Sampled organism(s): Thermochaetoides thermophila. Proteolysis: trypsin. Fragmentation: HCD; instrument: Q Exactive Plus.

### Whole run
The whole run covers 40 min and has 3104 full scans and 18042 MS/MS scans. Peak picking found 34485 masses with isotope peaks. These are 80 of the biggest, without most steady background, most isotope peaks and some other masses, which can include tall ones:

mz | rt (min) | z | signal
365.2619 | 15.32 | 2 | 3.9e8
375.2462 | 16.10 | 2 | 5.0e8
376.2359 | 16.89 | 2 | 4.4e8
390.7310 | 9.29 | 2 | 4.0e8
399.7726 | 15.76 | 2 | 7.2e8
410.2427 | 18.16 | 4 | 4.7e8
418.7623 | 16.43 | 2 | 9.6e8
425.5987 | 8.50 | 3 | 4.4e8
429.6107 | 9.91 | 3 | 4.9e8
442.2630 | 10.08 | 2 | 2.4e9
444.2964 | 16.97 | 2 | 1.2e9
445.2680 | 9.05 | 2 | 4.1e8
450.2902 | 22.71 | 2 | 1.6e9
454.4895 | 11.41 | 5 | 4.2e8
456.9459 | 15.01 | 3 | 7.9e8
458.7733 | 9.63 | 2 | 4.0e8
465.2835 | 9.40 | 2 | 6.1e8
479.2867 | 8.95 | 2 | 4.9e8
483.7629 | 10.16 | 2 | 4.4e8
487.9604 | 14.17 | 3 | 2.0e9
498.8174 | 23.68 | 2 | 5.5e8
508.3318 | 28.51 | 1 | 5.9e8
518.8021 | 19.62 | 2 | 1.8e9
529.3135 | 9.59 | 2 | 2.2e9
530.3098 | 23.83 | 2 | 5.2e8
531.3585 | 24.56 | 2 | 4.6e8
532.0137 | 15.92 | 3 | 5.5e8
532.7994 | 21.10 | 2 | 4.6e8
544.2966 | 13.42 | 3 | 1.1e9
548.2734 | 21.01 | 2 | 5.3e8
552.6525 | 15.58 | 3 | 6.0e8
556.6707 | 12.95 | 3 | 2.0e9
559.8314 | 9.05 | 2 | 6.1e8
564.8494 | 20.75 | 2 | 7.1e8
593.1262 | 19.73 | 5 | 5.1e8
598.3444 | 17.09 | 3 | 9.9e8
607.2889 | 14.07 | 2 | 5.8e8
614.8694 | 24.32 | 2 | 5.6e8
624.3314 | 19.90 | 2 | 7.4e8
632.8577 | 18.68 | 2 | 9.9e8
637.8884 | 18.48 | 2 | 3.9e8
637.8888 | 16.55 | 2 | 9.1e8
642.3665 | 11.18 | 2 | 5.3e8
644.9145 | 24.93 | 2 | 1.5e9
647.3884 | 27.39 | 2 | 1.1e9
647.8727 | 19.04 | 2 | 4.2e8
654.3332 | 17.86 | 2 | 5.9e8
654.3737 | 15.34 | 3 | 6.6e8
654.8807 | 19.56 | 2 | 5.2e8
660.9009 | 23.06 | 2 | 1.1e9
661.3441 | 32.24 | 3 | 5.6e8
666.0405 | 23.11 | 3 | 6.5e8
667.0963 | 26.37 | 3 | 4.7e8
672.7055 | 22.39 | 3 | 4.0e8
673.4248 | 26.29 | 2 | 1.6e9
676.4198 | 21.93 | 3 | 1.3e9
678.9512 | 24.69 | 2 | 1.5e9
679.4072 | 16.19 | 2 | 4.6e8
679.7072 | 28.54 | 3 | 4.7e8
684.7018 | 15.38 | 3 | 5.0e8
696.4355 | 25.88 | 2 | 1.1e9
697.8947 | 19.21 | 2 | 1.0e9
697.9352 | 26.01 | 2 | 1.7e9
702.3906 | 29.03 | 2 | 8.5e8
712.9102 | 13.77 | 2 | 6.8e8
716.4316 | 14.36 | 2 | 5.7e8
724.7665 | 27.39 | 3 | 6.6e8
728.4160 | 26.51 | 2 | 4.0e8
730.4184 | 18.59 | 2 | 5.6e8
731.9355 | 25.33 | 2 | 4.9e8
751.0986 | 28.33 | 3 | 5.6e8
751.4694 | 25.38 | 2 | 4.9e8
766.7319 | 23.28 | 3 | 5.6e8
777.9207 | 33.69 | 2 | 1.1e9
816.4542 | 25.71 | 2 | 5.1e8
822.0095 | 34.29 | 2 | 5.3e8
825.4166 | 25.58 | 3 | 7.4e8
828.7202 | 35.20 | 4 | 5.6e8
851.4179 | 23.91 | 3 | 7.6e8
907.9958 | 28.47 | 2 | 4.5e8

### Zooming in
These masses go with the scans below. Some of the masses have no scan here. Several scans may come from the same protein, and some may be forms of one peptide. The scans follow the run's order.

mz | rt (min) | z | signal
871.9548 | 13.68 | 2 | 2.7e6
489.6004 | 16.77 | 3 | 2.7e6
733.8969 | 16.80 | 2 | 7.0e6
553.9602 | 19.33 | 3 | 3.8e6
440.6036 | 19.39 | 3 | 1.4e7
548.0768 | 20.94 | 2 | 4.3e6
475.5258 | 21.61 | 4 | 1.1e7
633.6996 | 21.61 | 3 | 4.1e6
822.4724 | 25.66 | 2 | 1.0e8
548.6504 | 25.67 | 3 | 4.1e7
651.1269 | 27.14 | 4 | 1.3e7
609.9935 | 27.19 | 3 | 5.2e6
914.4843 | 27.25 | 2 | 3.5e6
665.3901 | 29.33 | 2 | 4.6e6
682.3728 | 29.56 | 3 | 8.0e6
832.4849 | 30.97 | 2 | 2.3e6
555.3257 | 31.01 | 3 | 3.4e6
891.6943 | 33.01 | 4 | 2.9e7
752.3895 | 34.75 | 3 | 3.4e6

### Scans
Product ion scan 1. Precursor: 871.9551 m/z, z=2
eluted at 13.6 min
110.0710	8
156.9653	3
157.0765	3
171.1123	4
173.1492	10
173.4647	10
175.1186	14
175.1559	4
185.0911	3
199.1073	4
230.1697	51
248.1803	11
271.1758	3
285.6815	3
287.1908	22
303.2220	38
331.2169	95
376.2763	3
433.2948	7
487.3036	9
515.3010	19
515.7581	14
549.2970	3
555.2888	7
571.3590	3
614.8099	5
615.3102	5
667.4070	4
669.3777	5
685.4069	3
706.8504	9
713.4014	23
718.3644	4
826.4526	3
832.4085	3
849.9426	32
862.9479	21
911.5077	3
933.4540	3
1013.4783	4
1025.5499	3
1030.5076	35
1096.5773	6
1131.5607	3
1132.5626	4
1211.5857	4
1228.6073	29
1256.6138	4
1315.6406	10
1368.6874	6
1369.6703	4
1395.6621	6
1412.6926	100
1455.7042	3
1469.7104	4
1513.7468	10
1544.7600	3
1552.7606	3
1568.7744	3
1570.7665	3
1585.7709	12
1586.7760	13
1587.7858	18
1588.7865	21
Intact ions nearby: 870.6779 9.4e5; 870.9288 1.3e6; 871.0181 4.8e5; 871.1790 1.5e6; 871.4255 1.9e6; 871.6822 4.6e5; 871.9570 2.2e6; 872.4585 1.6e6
ID: [TMT6plex]-TPSPTPTNAC[Carbamidomethyl]QALR
Reliability: confident, 99%
Ions assigned: 171.1123 is int PT-CO, 175.1186 is y1+, 185.0911 is int PS, 199.1073 is int PT, 230.1697 is whole tag, 271.1758 is y2-NH3+, 303.2220 is a1+, 331.2169 is b1+, 515.3010 is b3+, 515.7581 is y9++, 614.8099 is y11++, 615.3102 is y11++ isotope, 685.4069 is a5+, 706.8504 is y13++, 713.4014 is b5+, 718.3644 is y6+, 832.4085 is y7+, 862.9479 is precursor-H2O++, 911.5077 is b7+, 933.4540 is y8+, 1013.4783 is y9-NH3+, 1025.5499 is b8+, 1030.5076 is y9+, 1096.5773 is b9+, 1131.5607 is y10+, 1132.5626 is y10+ isotope, 1211.5857 is y11-NH3+, 1228.6073 is y11+, 1256.6138 is b10+, 1315.6406 is y12+, 1395.6621 is y13-NH3+, 1412.6926 is y13+, 1455.7042 is b12+

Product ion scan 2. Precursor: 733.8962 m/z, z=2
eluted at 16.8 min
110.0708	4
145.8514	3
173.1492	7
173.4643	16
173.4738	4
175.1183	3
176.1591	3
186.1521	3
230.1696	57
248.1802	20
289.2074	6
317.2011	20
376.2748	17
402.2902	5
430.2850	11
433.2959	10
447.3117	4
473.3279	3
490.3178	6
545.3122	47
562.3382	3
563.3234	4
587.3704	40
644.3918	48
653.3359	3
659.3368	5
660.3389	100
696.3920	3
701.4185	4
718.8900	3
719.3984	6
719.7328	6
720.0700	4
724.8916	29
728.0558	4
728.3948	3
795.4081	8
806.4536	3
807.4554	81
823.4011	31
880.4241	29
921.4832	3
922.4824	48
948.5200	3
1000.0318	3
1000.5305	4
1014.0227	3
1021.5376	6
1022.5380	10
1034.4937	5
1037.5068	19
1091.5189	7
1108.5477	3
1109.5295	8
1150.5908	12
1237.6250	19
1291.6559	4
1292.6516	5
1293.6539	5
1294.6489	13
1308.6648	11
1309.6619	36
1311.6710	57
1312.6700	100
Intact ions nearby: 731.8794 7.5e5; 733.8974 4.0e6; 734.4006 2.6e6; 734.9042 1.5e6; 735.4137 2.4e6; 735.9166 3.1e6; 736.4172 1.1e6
ID: [TMT6plex]-SLDDYGPGGK[TMT6plex]
Reliability: confident, 99%
Ions assigned: 230.1696 is whole tag, 289.2074 is a1+, 317.2011 is b1+, 376.2748 is y1+, 402.2902 is a2+, 430.2850 is b2+, 433.2959 is y2+, 490.3178 is y3+, 545.3122 is b3+, 587.3704 is y4+, 644.3918 is y5+, 660.3389 is b4+, 724.8916 is precursor-H2O++, 795.4081 is a5+, 807.4554 is y6+, 823.4011 is b5+, 880.4241 is b6+, 922.4824 is y7+, 1034.4937 is b8+, 1037.5068 is y8+, 1091.5189 is b9+, 1150.5908 is y9+

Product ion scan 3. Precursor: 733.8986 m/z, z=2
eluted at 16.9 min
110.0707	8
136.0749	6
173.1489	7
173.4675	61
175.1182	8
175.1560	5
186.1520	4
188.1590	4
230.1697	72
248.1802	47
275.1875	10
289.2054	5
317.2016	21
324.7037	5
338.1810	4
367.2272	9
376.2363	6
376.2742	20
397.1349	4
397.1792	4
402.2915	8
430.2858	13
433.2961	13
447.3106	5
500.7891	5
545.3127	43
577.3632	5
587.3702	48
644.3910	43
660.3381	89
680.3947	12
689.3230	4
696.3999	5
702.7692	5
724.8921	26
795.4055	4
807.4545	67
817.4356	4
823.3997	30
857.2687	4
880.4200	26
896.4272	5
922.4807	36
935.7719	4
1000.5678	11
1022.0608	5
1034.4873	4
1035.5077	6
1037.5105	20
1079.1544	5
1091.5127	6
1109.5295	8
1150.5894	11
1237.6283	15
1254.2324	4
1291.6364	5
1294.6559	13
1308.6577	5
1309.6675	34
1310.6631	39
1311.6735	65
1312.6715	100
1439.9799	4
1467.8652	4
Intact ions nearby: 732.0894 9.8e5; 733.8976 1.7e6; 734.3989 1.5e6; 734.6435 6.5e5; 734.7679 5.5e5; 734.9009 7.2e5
Same precursor as scan 2 and at about the same time. The peaks in common include that scan's y1+, y2+, y4+, y5+, y6+, y7+, y8+ and y9+.
ID: [TMT6plex]-SLDDYGPGGK[TMT6plex]
Reliability: confident, 99%
Ions assigned: 136.0749 is imm. Y, 230.1697 is whole tag, 289.2054 is a1+, 317.2016 is b1+, 376.2742 is y1+, 402.2915 is a2+, 430.2858 is b2+, 433.2961 is y2+, 545.3127 is b3+, 587.3702 is y4+, 644.3910 is y5+, 660.3381 is b4+, 724.8921 is precursor-H2O++, 795.4055 is a5+, 807.4545 is y6+, 823.3997 is b5+, 880.4200 is b6+, 922.4807 is y7+, 1034.4873 is b8+, 1037.5105 is y8+, 1091.5127 is b9+, 1150.5894 is y9+

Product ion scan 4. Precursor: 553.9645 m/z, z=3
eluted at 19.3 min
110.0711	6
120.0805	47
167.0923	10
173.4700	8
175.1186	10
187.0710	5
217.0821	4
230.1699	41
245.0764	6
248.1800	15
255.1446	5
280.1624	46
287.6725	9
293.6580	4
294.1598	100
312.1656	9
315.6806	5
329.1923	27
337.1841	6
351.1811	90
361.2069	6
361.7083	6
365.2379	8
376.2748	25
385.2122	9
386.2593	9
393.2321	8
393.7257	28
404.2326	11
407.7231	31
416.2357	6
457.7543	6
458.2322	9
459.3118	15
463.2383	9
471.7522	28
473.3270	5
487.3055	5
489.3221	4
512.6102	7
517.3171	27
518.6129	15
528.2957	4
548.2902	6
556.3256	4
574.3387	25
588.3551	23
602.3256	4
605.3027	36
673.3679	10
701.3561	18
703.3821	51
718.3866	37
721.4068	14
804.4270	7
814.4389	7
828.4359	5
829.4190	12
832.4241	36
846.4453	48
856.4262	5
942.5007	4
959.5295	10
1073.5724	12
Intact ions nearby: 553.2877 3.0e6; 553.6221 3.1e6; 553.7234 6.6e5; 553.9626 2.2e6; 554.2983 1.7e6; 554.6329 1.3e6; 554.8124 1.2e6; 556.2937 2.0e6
ID: [TMT6plex]-YH[Carbamidomethyl]NIQIFEGPR
Reliability: probable, 90%
Ions assigned: 110.0711 is imm. H, 120.0805 is imm. F, 175.1186 is y1+, 187.0710 is int EG, 230.1699 is whole tag, 255.1446 is y2-NH3+, 294.1598 is b2++, 312.1656 is y3-NH3+, 329.1923 is y3+, 351.1811 is b3++, 365.2379 is a1+, 393.2321 is b1+, 407.7231 is b4++, 458.2322 is y4+, 463.2383 is b5-NH3++, 471.7522 is b5++, 528.2957 is b6++, 548.2902 is precursor-NH3+++, 605.3027 is y5+, 701.3561 is b3+, 718.3866 is y6+, 814.4389 is b4+, 828.4359 is y7-H2O+, 829.4190 is y7-NH3+, 846.4453 is y7+, 942.5007 is b5+, 959.5295 is y8+, 1073.5724 is y9+

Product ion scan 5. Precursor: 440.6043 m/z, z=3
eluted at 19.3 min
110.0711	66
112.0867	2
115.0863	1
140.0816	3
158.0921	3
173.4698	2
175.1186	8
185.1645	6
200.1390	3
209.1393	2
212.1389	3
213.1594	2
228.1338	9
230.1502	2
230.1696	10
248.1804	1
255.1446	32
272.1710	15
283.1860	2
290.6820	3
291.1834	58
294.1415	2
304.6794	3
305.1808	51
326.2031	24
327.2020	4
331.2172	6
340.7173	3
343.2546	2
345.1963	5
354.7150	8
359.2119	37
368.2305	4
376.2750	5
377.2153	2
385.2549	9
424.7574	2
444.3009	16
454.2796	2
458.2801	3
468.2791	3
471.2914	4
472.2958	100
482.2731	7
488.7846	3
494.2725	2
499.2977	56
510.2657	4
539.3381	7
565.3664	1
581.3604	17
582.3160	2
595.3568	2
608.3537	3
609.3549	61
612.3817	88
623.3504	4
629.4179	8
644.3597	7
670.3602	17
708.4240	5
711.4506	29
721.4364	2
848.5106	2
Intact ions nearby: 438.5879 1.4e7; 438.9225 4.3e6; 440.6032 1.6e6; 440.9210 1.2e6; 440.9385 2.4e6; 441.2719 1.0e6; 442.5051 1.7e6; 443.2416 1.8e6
ID: [TMT6plex]-ELHVINLPR
Reliability: confident, 99%
Ions assigned: 110.0711 is imm. H, 112.0867 is imm. R-NH3, 158.0921 is y1-NH3+, 175.1186 is y1+, 185.1645 is int VI-CO, 200.1390 is int IN-CO, 213.1594 is int VI, 228.1338 is int IN, 230.1696 is whole tag, 255.1446 is y2-NH3+, 272.1710 is y2+, 305.1808 is b3++, 327.2020 is int VIN, 331.2172 is a1+, 354.7150 is b4++, 359.2119 is b1+, 368.2305 is y3-NH3+, 385.2549 is y3+, 424.7574 is y7++, 444.3009 is a2+, 468.2791 is b6++, 472.2958 is b2+, 482.2731 is y4-NH3+, 499.2977 is y4+, 581.3604 is a3+, 595.3568 is y5-NH3+, 609.3549 is b3+, 612.3817 is y5+, 708.4240 is b4+, 711.4506 is y6+, 848.5106 is y7+

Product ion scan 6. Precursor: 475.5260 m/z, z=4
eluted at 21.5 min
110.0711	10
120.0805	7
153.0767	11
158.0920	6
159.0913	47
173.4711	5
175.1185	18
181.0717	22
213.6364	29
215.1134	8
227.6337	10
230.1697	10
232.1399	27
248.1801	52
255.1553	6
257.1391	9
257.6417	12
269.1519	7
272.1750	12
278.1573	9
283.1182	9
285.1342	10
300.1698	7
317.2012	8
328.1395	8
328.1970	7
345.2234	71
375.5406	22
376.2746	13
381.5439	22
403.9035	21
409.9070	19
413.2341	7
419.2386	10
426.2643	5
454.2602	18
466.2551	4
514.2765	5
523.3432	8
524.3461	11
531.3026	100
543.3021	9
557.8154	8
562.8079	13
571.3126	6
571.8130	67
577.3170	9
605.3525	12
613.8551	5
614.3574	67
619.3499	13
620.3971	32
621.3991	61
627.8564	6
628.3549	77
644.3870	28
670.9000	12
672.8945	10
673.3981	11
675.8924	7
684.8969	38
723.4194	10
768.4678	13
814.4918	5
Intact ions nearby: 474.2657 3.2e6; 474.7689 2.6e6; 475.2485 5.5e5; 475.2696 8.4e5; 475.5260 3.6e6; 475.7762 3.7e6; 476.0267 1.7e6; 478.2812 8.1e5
ID: TK[TMT6plex]SHTATEGLLWLGR
Reliability: probable, 90%
Ions assigned: 110.0711 is imm. H, 158.0920 is y1-NH3+, 159.0913 is imm. W, 175.1185 is y1+, 215.1134 is y2-NH3+, 230.1697 is whole tag, 232.1399 is y2+, 257.6417 is y4-NH3++, 272.1750 is int LW-CO, 300.1698 is int LW, 328.1970 is y3-NH3+, 345.2234 is y3+, 381.5439 is b9+++, 419.2386 is b10+++, 514.2765 is y4-NH3+, 531.3026 is y4+, 543.3021 is b8++, 562.8079 is b9-H2O++, 571.8130 is b9++, 619.3499 is b10-H2O++, 628.3549 is b10++, 644.3870 is y5+, 675.8924 is b11-H2O++, 684.8969 is b11++, 814.4918 is y7+

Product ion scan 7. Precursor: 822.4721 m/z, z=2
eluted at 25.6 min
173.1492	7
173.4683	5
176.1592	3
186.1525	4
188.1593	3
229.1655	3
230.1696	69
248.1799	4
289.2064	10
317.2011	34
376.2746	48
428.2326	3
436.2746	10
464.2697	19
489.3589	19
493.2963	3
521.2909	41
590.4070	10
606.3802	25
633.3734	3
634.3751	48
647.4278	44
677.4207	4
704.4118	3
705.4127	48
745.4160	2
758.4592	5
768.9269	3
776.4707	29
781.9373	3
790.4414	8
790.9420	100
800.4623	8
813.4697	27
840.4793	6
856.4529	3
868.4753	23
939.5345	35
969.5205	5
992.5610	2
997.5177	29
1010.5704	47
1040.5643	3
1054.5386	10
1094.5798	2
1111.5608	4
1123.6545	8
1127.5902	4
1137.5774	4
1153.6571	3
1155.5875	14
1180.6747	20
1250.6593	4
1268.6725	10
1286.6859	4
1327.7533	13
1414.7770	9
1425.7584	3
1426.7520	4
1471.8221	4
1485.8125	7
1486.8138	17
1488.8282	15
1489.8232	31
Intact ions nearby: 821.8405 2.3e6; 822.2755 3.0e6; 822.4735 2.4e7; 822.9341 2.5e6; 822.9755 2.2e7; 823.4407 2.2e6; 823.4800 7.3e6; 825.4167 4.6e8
ID: [TMT6plex]-SFGIAYEGTLK[TMT6plex]
Reliability: confident, 99%
Ions assigned: 230.1696 is whole tag, 289.2064 is a1+, 317.2011 is b1+, 376.2746 is y1+, 436.2746 is a2+, 464.2697 is b2+, 489.3589 is y2+, 493.2963 is a3+, 521.2909 is b3+, 590.4070 is y3+, 606.3802 is a4+, 634.3751 is b4+, 647.4278 is y4+, 677.4207 is a5+, 705.4127 is b5+, 758.4592 is y5-H2O+, 776.4707 is y5+, 813.4697 is precursor-H2O++, 840.4793 is a6+, 868.4753 is b6+, 939.5345 is y6+, 969.5205 is a7+, 992.5610 is y7-H2O+, 997.5177 is b7+, 1010.5704 is y7+, 1054.5386 is b8+, 1123.6545 is y8+, 1127.5902 is a9+, 1137.5774 is b9-H2O+, 1155.5875 is b9+, 1180.6747 is y9+, 1250.6593 is b10-H2O+, 1268.6725 is b10+, 1327.7533 is y10+

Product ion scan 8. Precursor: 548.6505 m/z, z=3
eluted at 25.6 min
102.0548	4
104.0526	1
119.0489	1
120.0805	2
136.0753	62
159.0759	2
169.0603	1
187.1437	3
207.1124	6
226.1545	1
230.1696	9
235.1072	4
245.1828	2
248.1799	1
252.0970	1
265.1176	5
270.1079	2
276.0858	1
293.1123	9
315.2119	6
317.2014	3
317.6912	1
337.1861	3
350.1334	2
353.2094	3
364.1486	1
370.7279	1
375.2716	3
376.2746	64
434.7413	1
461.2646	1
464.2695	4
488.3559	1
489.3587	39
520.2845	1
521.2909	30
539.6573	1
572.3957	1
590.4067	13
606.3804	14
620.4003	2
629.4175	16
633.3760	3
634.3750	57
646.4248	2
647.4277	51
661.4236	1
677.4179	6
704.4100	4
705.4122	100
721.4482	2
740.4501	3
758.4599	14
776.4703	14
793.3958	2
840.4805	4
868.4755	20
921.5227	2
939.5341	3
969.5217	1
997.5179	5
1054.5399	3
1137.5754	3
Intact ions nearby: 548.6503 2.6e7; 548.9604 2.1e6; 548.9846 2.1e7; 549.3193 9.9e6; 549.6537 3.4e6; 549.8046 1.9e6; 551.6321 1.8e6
The same neutral mass as scan 7, at another charge and at about the same time. Shared peaks include scan 7's b7+, b8+, y1+, y2+, y3+, y4+, y5+ and y6+.
ID: [TMT6plex]-SFGIAYEGTLK[TMT6plex]
Reliability: confident, 99%
Ions assigned: 102.0548 is imm. E, 120.0805 is imm. F, 136.0753 is imm. Y, 159.0759 is int GT, 207.1124 is int AY-CO, 230.1696 is whole tag, 235.1072 is int AY, 245.1828 is y2++, 265.1176 is int YE-CO, 293.1123 is int YE, 315.2119 is y4-H2O++, 317.2014 is b1+, 350.1334 is int YEG, 364.1486 is int AYE, 376.2746 is y1+, 461.2646 is y6-H2O++, 464.2695 is b2+, 489.3587 is y2+, 521.2909 is b3+, 572.3957 is y3-H2O+, 590.4067 is y3+, 606.3804 is a4+, 629.4175 is y4-H2O+, 634.3750 is b4+, 647.4277 is y4+, 677.4179 is a5+, 705.4122 is b5+, 758.4599 is y5-H2O+, 776.4703 is y5+, 840.4805 is a6+, 868.4755 is b6+, 921.5227 is y6-H2O+, 939.5341 is y6+, 969.5217 is a7+, 997.5179 is b7+, 1054.5399 is b8+, 1137.5754 is b9-H2O+

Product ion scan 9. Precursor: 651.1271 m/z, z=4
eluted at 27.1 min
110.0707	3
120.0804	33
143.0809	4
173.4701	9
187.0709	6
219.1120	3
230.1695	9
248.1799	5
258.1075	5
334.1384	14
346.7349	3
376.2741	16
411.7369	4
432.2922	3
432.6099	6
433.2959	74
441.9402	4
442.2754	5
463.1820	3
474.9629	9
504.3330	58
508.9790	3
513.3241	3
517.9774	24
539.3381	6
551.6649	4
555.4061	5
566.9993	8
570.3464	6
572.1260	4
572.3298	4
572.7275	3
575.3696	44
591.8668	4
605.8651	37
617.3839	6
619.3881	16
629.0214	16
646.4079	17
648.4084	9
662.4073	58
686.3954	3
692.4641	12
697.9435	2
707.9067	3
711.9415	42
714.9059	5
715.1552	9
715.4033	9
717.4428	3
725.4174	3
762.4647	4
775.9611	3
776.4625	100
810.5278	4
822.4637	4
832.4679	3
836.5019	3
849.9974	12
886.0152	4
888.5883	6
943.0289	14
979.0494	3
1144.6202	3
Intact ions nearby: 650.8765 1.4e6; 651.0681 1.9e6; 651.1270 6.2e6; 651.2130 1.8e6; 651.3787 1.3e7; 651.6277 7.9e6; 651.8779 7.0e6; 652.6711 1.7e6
ID: [TMT6plex]-LVLHPVHGGAIVEFADAAAAGK[TMT6plex]
Reliability: confident, 99%
Ions assigned: 110.0707 is imm. H, 120.0804 is imm. F, 143.0809 is int AA, 187.0709 is int AD, 219.1120 is int FA, 230.1695 is whole tag, 258.1075 is int ADA, 334.1384 is int FAD, 346.7349 is b4++, 376.2741 is y1+, 433.2959 is y2+, 441.9402 is b11+++, 442.2754 is b11+++ isotope, 463.1820 is int EFAD, 474.9629 is b12+++, 504.3330 is y3+, 513.3241 is b7++, 517.9774 is b13+++, 555.4061 is b3+, 566.9993 is b14+++, 570.3464 is b9++, 575.3696 is y4+, 605.8651 is b10++, 629.0214 is b16+++, 646.4079 is y5+, 662.4073 is b11++, 692.4641 is b4+, 711.9415 is b12++, 717.4428 is y6+, 776.4625 is b13++, 832.4679 is y7+, 849.9974 is b14++, 888.5883 is b6+, 943.0289 is b16++

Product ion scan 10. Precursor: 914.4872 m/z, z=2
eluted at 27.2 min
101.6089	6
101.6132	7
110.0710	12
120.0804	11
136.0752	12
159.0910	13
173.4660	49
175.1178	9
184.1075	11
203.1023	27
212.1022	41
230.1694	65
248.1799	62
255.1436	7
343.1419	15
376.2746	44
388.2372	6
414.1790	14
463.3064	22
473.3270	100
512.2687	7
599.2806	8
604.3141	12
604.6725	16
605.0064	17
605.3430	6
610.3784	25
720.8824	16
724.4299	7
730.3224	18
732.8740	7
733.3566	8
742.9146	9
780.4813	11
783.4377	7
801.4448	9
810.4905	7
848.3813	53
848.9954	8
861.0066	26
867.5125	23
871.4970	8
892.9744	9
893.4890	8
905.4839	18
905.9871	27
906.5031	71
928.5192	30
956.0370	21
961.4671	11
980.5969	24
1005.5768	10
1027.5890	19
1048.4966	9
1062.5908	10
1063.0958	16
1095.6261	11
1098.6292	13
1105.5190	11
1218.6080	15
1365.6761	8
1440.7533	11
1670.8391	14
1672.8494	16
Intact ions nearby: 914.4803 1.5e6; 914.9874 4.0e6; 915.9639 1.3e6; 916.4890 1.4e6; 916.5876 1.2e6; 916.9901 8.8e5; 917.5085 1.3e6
ID: [TMT6plex]-GTSEEDISGLFSK[TMT6plex]
Reliability: confident, 99%
Ions assigned: 120.0804 is imm. F, 230.1694 is whole tag, 376.2746 is y1+, 388.2372 is b2+, 463.3064 is y2+, 604.3141 is b4+, 610.3784 is y3+, 720.8824 is y11++, 733.3566 is b5+, 780.4813 is y5+, 848.3813 is b6+, 867.5125 is y6+, 905.4839 is precursor-H2O++, 905.9871 is precursor-NH3++, 961.4671 is b7+, 980.5969 is y7+, 1048.4966 is b8+, 1095.6261 is y8+, 1105.5190 is b9+, 1218.6080 is b10+, 1365.6761 is b11+, 1440.7533 is y11+

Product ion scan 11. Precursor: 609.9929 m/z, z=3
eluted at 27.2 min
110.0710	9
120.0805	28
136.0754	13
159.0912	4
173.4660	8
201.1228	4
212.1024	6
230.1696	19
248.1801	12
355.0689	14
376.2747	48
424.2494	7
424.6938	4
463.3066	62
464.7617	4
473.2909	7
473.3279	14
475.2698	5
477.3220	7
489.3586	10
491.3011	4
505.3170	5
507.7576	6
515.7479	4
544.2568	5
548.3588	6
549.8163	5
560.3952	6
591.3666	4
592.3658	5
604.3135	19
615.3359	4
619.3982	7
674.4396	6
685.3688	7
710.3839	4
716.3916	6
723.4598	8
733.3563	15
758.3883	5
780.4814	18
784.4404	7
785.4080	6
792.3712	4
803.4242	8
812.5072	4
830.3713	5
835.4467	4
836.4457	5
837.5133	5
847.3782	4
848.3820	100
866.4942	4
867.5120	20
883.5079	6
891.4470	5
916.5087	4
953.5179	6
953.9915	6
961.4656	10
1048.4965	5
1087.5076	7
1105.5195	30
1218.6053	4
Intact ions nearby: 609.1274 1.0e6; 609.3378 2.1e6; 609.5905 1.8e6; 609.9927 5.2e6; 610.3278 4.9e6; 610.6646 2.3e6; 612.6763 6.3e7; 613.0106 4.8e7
The same neutral mass as scan 10, in a different charge state and at about the same time. Recurring here: that scan's b7+, b8+, b9+, b10+, y1+, y2+, y5+ and y6+.
ID: [TMT6plex]-GTSEEDISGLFSK[TMT6plex]
Reliability: confident, 99%
Ions assigned: 120.0805 is imm. F, 201.1228 is int IS, 230.1696 is whole tag, 376.2747 is y1+, 463.3066 is y2+, 475.2698 is b3+, 592.3658 is y3-H2O+, 604.3135 is b4+, 723.4598 is y4+, 733.3563 is b5+, 780.4814 is y5+, 830.3713 is b6-H2O+, 848.3820 is b6+, 867.5120 is y6+, 961.4656 is b7+, 1048.4965 is b8+, 1087.5076 is b9-H2O+, 1105.5195 is b9+, 1218.6053 is b10+

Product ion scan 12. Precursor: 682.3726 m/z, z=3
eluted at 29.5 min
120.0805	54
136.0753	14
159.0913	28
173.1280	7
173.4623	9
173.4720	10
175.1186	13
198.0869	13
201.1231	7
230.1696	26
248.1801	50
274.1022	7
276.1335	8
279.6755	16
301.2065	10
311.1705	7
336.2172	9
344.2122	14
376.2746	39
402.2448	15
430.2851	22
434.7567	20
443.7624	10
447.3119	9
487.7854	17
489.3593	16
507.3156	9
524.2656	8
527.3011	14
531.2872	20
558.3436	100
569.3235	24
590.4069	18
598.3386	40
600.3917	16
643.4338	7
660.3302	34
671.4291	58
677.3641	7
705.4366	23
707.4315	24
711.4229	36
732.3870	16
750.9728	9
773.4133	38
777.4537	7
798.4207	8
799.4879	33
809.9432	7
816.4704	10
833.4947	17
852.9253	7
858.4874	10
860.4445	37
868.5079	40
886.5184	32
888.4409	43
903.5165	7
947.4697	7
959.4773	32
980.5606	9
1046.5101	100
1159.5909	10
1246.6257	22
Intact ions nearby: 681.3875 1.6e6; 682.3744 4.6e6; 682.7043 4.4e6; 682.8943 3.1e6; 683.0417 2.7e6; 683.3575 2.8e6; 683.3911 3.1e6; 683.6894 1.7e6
ID: [TMT6plex]-TVQIQSISADIEEAGVR
Reliability: confident, 99%
Ions assigned: 173.1280 is int SI-CO, 175.1186 is y1+, 201.1231 is int SI, 230.1696 is whole tag, 274.1022 is int SAD, 402.2448 is y4+, 430.2851 is b2+, 531.2872 is y5+, 558.3436 is b3+, 643.4338 is a4+, 660.3302 is y6+, 671.4291 is b4+, 773.4133 is y7+, 799.4879 is b5+, 868.5079 is b6-H2O+, 886.5184 is b6+, 888.4409 is y8+, 959.4773 is y9+, 1046.5101 is y10+, 1159.5909 is y11+, 1246.6257 is y12+

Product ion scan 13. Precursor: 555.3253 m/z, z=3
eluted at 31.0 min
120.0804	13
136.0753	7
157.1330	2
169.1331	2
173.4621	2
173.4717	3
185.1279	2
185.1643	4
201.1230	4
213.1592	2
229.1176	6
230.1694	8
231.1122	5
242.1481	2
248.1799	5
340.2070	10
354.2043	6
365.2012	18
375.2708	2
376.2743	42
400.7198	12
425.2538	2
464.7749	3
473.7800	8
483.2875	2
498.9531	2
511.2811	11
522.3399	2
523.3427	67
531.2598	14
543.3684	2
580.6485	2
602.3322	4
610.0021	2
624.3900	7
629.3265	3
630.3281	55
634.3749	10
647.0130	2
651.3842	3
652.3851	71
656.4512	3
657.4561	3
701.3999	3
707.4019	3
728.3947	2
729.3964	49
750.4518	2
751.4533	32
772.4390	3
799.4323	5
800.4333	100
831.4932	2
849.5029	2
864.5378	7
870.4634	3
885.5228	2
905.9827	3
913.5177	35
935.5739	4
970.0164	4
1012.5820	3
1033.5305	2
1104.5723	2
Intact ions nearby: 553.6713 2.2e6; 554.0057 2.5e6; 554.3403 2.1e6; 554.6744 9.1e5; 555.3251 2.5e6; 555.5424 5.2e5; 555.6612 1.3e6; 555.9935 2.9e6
ID: [TMT6plex]-DGEVVALVEFK[TMT6plex]
Reliability: confident, 99%
Ions assigned: 120.0804 is imm. F, 157.1330 is int AL-CO, 185.1279 is int AL, 185.1643 is int LV-CO, 201.1230 is int EV-CO, 213.1592 is int LV, 229.1176 is int EV, 230.1694 is whole tag, 376.2743 is y1+, 523.3427 is y2+, 531.2598 is b3+, 602.3322 is a4+, 630.3281 is b4+, 634.3749 is y3-H2O+, 651.3842 is y10-H2O++, 652.3851 is y3+, 701.3999 is a5+, 729.3964 is b5+, 751.4533 is y4+, 772.4390 is a6+, 800.4333 is b6+, 864.5378 is y5+, 885.5228 is a7+, 913.5177 is b7+, 935.5739 is y6+, 1012.5820 is b8+

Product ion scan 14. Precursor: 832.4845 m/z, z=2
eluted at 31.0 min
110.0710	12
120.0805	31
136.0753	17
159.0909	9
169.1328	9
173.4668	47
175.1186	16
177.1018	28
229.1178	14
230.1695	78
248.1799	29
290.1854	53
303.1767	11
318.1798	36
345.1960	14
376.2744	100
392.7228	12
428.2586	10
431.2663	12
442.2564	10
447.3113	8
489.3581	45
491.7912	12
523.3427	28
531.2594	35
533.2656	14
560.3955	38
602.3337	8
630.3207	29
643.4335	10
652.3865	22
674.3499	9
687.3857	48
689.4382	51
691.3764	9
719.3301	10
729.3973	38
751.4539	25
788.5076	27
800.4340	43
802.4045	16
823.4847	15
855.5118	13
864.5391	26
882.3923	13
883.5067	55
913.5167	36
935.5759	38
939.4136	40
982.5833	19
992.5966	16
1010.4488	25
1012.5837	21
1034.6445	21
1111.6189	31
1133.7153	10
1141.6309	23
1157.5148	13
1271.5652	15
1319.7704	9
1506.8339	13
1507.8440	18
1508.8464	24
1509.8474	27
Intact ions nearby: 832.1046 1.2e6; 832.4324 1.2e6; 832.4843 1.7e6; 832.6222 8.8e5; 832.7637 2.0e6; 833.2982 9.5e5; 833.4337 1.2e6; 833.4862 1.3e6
Same neutral mass as scan 13, in a different charge state and at about the same time. Recurring here: scan 13's b7+, b8+, y1+, y2+, y3+, y4+, y5+ and y6+.
ID: [TMT6plex]-DGEVVALVEFK[TMT6plex]
Reliability: confident, 99%
Ions assigned: 120.0805 is imm. F, 230.1695 is whole tag, 345.1960 is b1+, 376.2744 is y1+, 523.3427 is y2+, 531.2594 is b3+, 652.3865 is y3+, 729.3973 is b5+, 751.4539 is y4+, 800.4340 is b6+, 823.4847 is precursor-H2O++, 864.5391 is y5+, 913.5167 is b7+, 935.5759 is y6+, 1012.5837 is b8+, 1034.6445 is y7+, 1133.7153 is y8+, 1141.6309 is b9+, 1319.7704 is y10+
Likely interfering peptide: [TMT6plex]-ADITGPVVEINFAGYADTEQR [z=3] - 175.1186 is y1+, 303.1767 is y2+, 533.2656 is y4+, 687.3857 is b5+, 719.3301 is y6+, 882.3923 is y7+, 883.5067 is b7+, 939.4136 is y8+, 1010.4488 is y9+, 1111.6189 is b9+, 1157.5148 is y10+, 1271.5652 is y11+

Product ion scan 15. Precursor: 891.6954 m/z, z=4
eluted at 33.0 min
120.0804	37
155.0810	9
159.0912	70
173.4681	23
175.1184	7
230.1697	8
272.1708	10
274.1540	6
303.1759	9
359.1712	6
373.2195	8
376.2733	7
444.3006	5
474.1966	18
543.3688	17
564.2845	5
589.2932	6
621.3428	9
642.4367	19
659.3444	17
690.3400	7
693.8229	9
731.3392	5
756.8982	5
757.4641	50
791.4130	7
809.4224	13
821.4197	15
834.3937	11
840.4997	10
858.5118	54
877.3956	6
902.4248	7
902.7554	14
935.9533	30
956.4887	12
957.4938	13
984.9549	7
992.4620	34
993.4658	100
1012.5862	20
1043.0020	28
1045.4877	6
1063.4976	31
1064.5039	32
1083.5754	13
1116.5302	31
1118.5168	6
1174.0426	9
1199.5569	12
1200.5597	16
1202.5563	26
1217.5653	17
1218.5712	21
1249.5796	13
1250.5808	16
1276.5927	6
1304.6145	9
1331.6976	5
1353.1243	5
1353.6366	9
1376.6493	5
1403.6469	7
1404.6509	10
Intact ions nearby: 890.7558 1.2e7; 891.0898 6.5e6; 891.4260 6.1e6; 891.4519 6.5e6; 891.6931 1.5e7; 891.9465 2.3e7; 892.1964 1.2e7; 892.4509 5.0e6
ID: [TMT6plex]-LTVVDTPGFGDFVN[Deamidated]NDESWRPIVDNIEQR selected as M+1
Reliability: probable, 85%
Ions assigned: 120.0804 is imm. F, 155.0810 is int PG, 159.0912 is imm. W, 175.1184 is y1+, 230.1697 is whole tag, 303.1759 is y2+, 359.1712 is int PGFG, 444.3006 is b2+, 474.1966 is int PGFGD, 543.3688 is b3+, 642.4367 is b4+, 659.3444 is y5+, 756.8982 is y12++, 757.4641 is b5+, 821.4197 is y13++, 840.4997 is b6-H2O+, 858.5118 is b6+, 902.4248 is y23+++, 902.7554 is y23+++ isotope, 935.9533 is y15++, 984.9549 is y16-NH3++, 993.4658 is y16++, 1012.5862 is b8+, 1043.0020 is y17++, 1083.5754 is y9+, 1116.5302 is y18++, 1174.0426 is y19++, 1202.5563 is y20++, 1304.6145 is y22++, 1331.6976 is b11+, 1353.1243 is y23++, 1353.6366 is y23++ isotope, 1403.6469 is y24++

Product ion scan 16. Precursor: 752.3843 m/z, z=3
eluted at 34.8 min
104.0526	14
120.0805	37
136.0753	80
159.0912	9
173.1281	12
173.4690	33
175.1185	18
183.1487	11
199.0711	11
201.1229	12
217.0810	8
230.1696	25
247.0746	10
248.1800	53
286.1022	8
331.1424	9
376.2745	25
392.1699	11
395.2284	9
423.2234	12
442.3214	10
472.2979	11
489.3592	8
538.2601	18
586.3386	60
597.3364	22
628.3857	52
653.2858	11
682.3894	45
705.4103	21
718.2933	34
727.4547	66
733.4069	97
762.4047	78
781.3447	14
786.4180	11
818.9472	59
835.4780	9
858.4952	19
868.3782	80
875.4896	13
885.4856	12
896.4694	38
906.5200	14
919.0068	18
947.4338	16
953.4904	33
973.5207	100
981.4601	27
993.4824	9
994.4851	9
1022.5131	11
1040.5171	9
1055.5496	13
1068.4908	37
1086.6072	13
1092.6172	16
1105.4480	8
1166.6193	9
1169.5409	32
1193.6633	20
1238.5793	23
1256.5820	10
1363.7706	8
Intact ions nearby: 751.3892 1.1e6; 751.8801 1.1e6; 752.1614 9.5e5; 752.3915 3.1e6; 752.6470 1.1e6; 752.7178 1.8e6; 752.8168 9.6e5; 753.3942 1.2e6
ID: [TMT6plex]-LVADVMDLTSISQDEAYR
Reliability: confident, 99%
Ions assigned: 104.0526 is imm. M, 136.0753 is imm. Y, 175.1185 is y1+, 230.1696 is whole tag, 442.3214 is b2+, 538.2601 is y4+, 628.3857 is b4+, 653.2858 is y5+, 727.4547 is b5+, 781.3447 is y6+, 858.4952 is b6+, 868.3782 is y7+, 973.5207 is b7+, 981.4601 is y8+, 1068.4908 is y9+, 1086.6072 is b8+, 1169.5409 is y10+

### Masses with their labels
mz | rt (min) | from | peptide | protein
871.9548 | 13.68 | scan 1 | [TMT6plex]-TPSPTPTNAC[Carbamidomethyl]QALR | U4/U6 snRNA-associated-splicing factor PRP24 (G0S9S9)
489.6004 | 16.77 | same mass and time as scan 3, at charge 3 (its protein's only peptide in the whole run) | [TMT6plex]-SLDDYGPGGK[TMT6plex] | beta-glucosidase (G0S0L4) (rests on one peptide)
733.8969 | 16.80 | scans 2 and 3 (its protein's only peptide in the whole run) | [TMT6plex]-SLDDYGPGGK[TMT6plex] | beta-glucosidase (G0S0L4) (rests on one peptide)
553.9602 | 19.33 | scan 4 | [TMT6plex]-YH[Carbamidomethyl]NIQIFEGPR | Septin-like protein (G0S572)
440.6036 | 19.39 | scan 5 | [TMT6plex]-ELHVINLPR | U4/U6 snRNA-associated-splicing factor PRP24 (G0S9S9)
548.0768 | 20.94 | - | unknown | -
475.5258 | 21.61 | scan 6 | TK[TMT6plex]SHTATEGLLWLGR | Putative glycolipid transporter protein (G0S465)
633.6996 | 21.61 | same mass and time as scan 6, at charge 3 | TK[TMT6plex]SHTATEGLLWLGR | Putative glycolipid transporter protein (G0S465)
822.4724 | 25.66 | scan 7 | [TMT6plex]-SFGIAYEGTLK[TMT6plex] | Putative glycolipid transporter protein (G0S465)
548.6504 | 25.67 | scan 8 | [TMT6plex]-SFGIAYEGTLK[TMT6plex] | Putative glycolipid transporter protein (G0S465)
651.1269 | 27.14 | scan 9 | [TMT6plex]-LVLHPVHGGAIVEFADAAAAGK[TMT6plex] | U4/U6 snRNA-associated-splicing factor PRP24 (G0S9S9)
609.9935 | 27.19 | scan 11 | [TMT6plex]-GTSEEDISGLFSK[TMT6plex] | U4/U6 snRNA-associated-splicing factor PRP24 (G0S9S9)
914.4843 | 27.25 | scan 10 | [TMT6plex]-GTSEEDISGLFSK[TMT6plex] | U4/U6 snRNA-associated-splicing factor PRP24 (G0S9S9)
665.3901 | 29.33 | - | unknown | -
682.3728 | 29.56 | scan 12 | [TMT6plex]-TVQIQSISADIEEAGVR | Septin-like protein (G0S572)
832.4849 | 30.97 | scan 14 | [TMT6plex]-DGEVVALVEFK[TMT6plex] | U4/U6 snRNA-associated-splicing factor PRP24 (G0S9S9)
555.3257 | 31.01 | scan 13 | [TMT6plex]-DGEVVALVEFK[TMT6plex] | U4/U6 snRNA-associated-splicing factor PRP24 (G0S9S9)
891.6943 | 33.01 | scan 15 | [TMT6plex]-LTVVDTPGFGDFVN[Deamidated]NDESWRPIVDNIEQR selected as M+1 | Septin-like protein (G0S572)
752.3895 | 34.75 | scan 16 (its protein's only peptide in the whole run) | [TMT6plex]-LVADVMDLTSISQDEAYR | ZW10 C-terminal helical domain-containing protein (G0SGF9) (rests on one peptide)

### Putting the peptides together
- Scans 1, 5, 9, 10, 11, 13 and 14: 5 peptides of U4/U6 snRNA-associated-splicing factor PRP24 (CTHT_0047040, G0S9S9, Chaetomium thermophilum). These scans cover residues 456-469, 636-646, 768-789 and 908-929 of its 1069 residues.
- Scans 4, 12 and 15: 3 peptides of Septin-like protein (CTHT_0032480, G0S572, Chaetomium thermophilum). These scans cover residues 249-265, 268-296 and 376-386 of its 580 residues.
- Scans 6, 7 and 8: 2 peptides of Putative glycolipid transporter protein (CTHT_0030870, G0S465, Chaetomium thermophilum). These scans cover residues 94-108 and 131-141 of its 206 residues.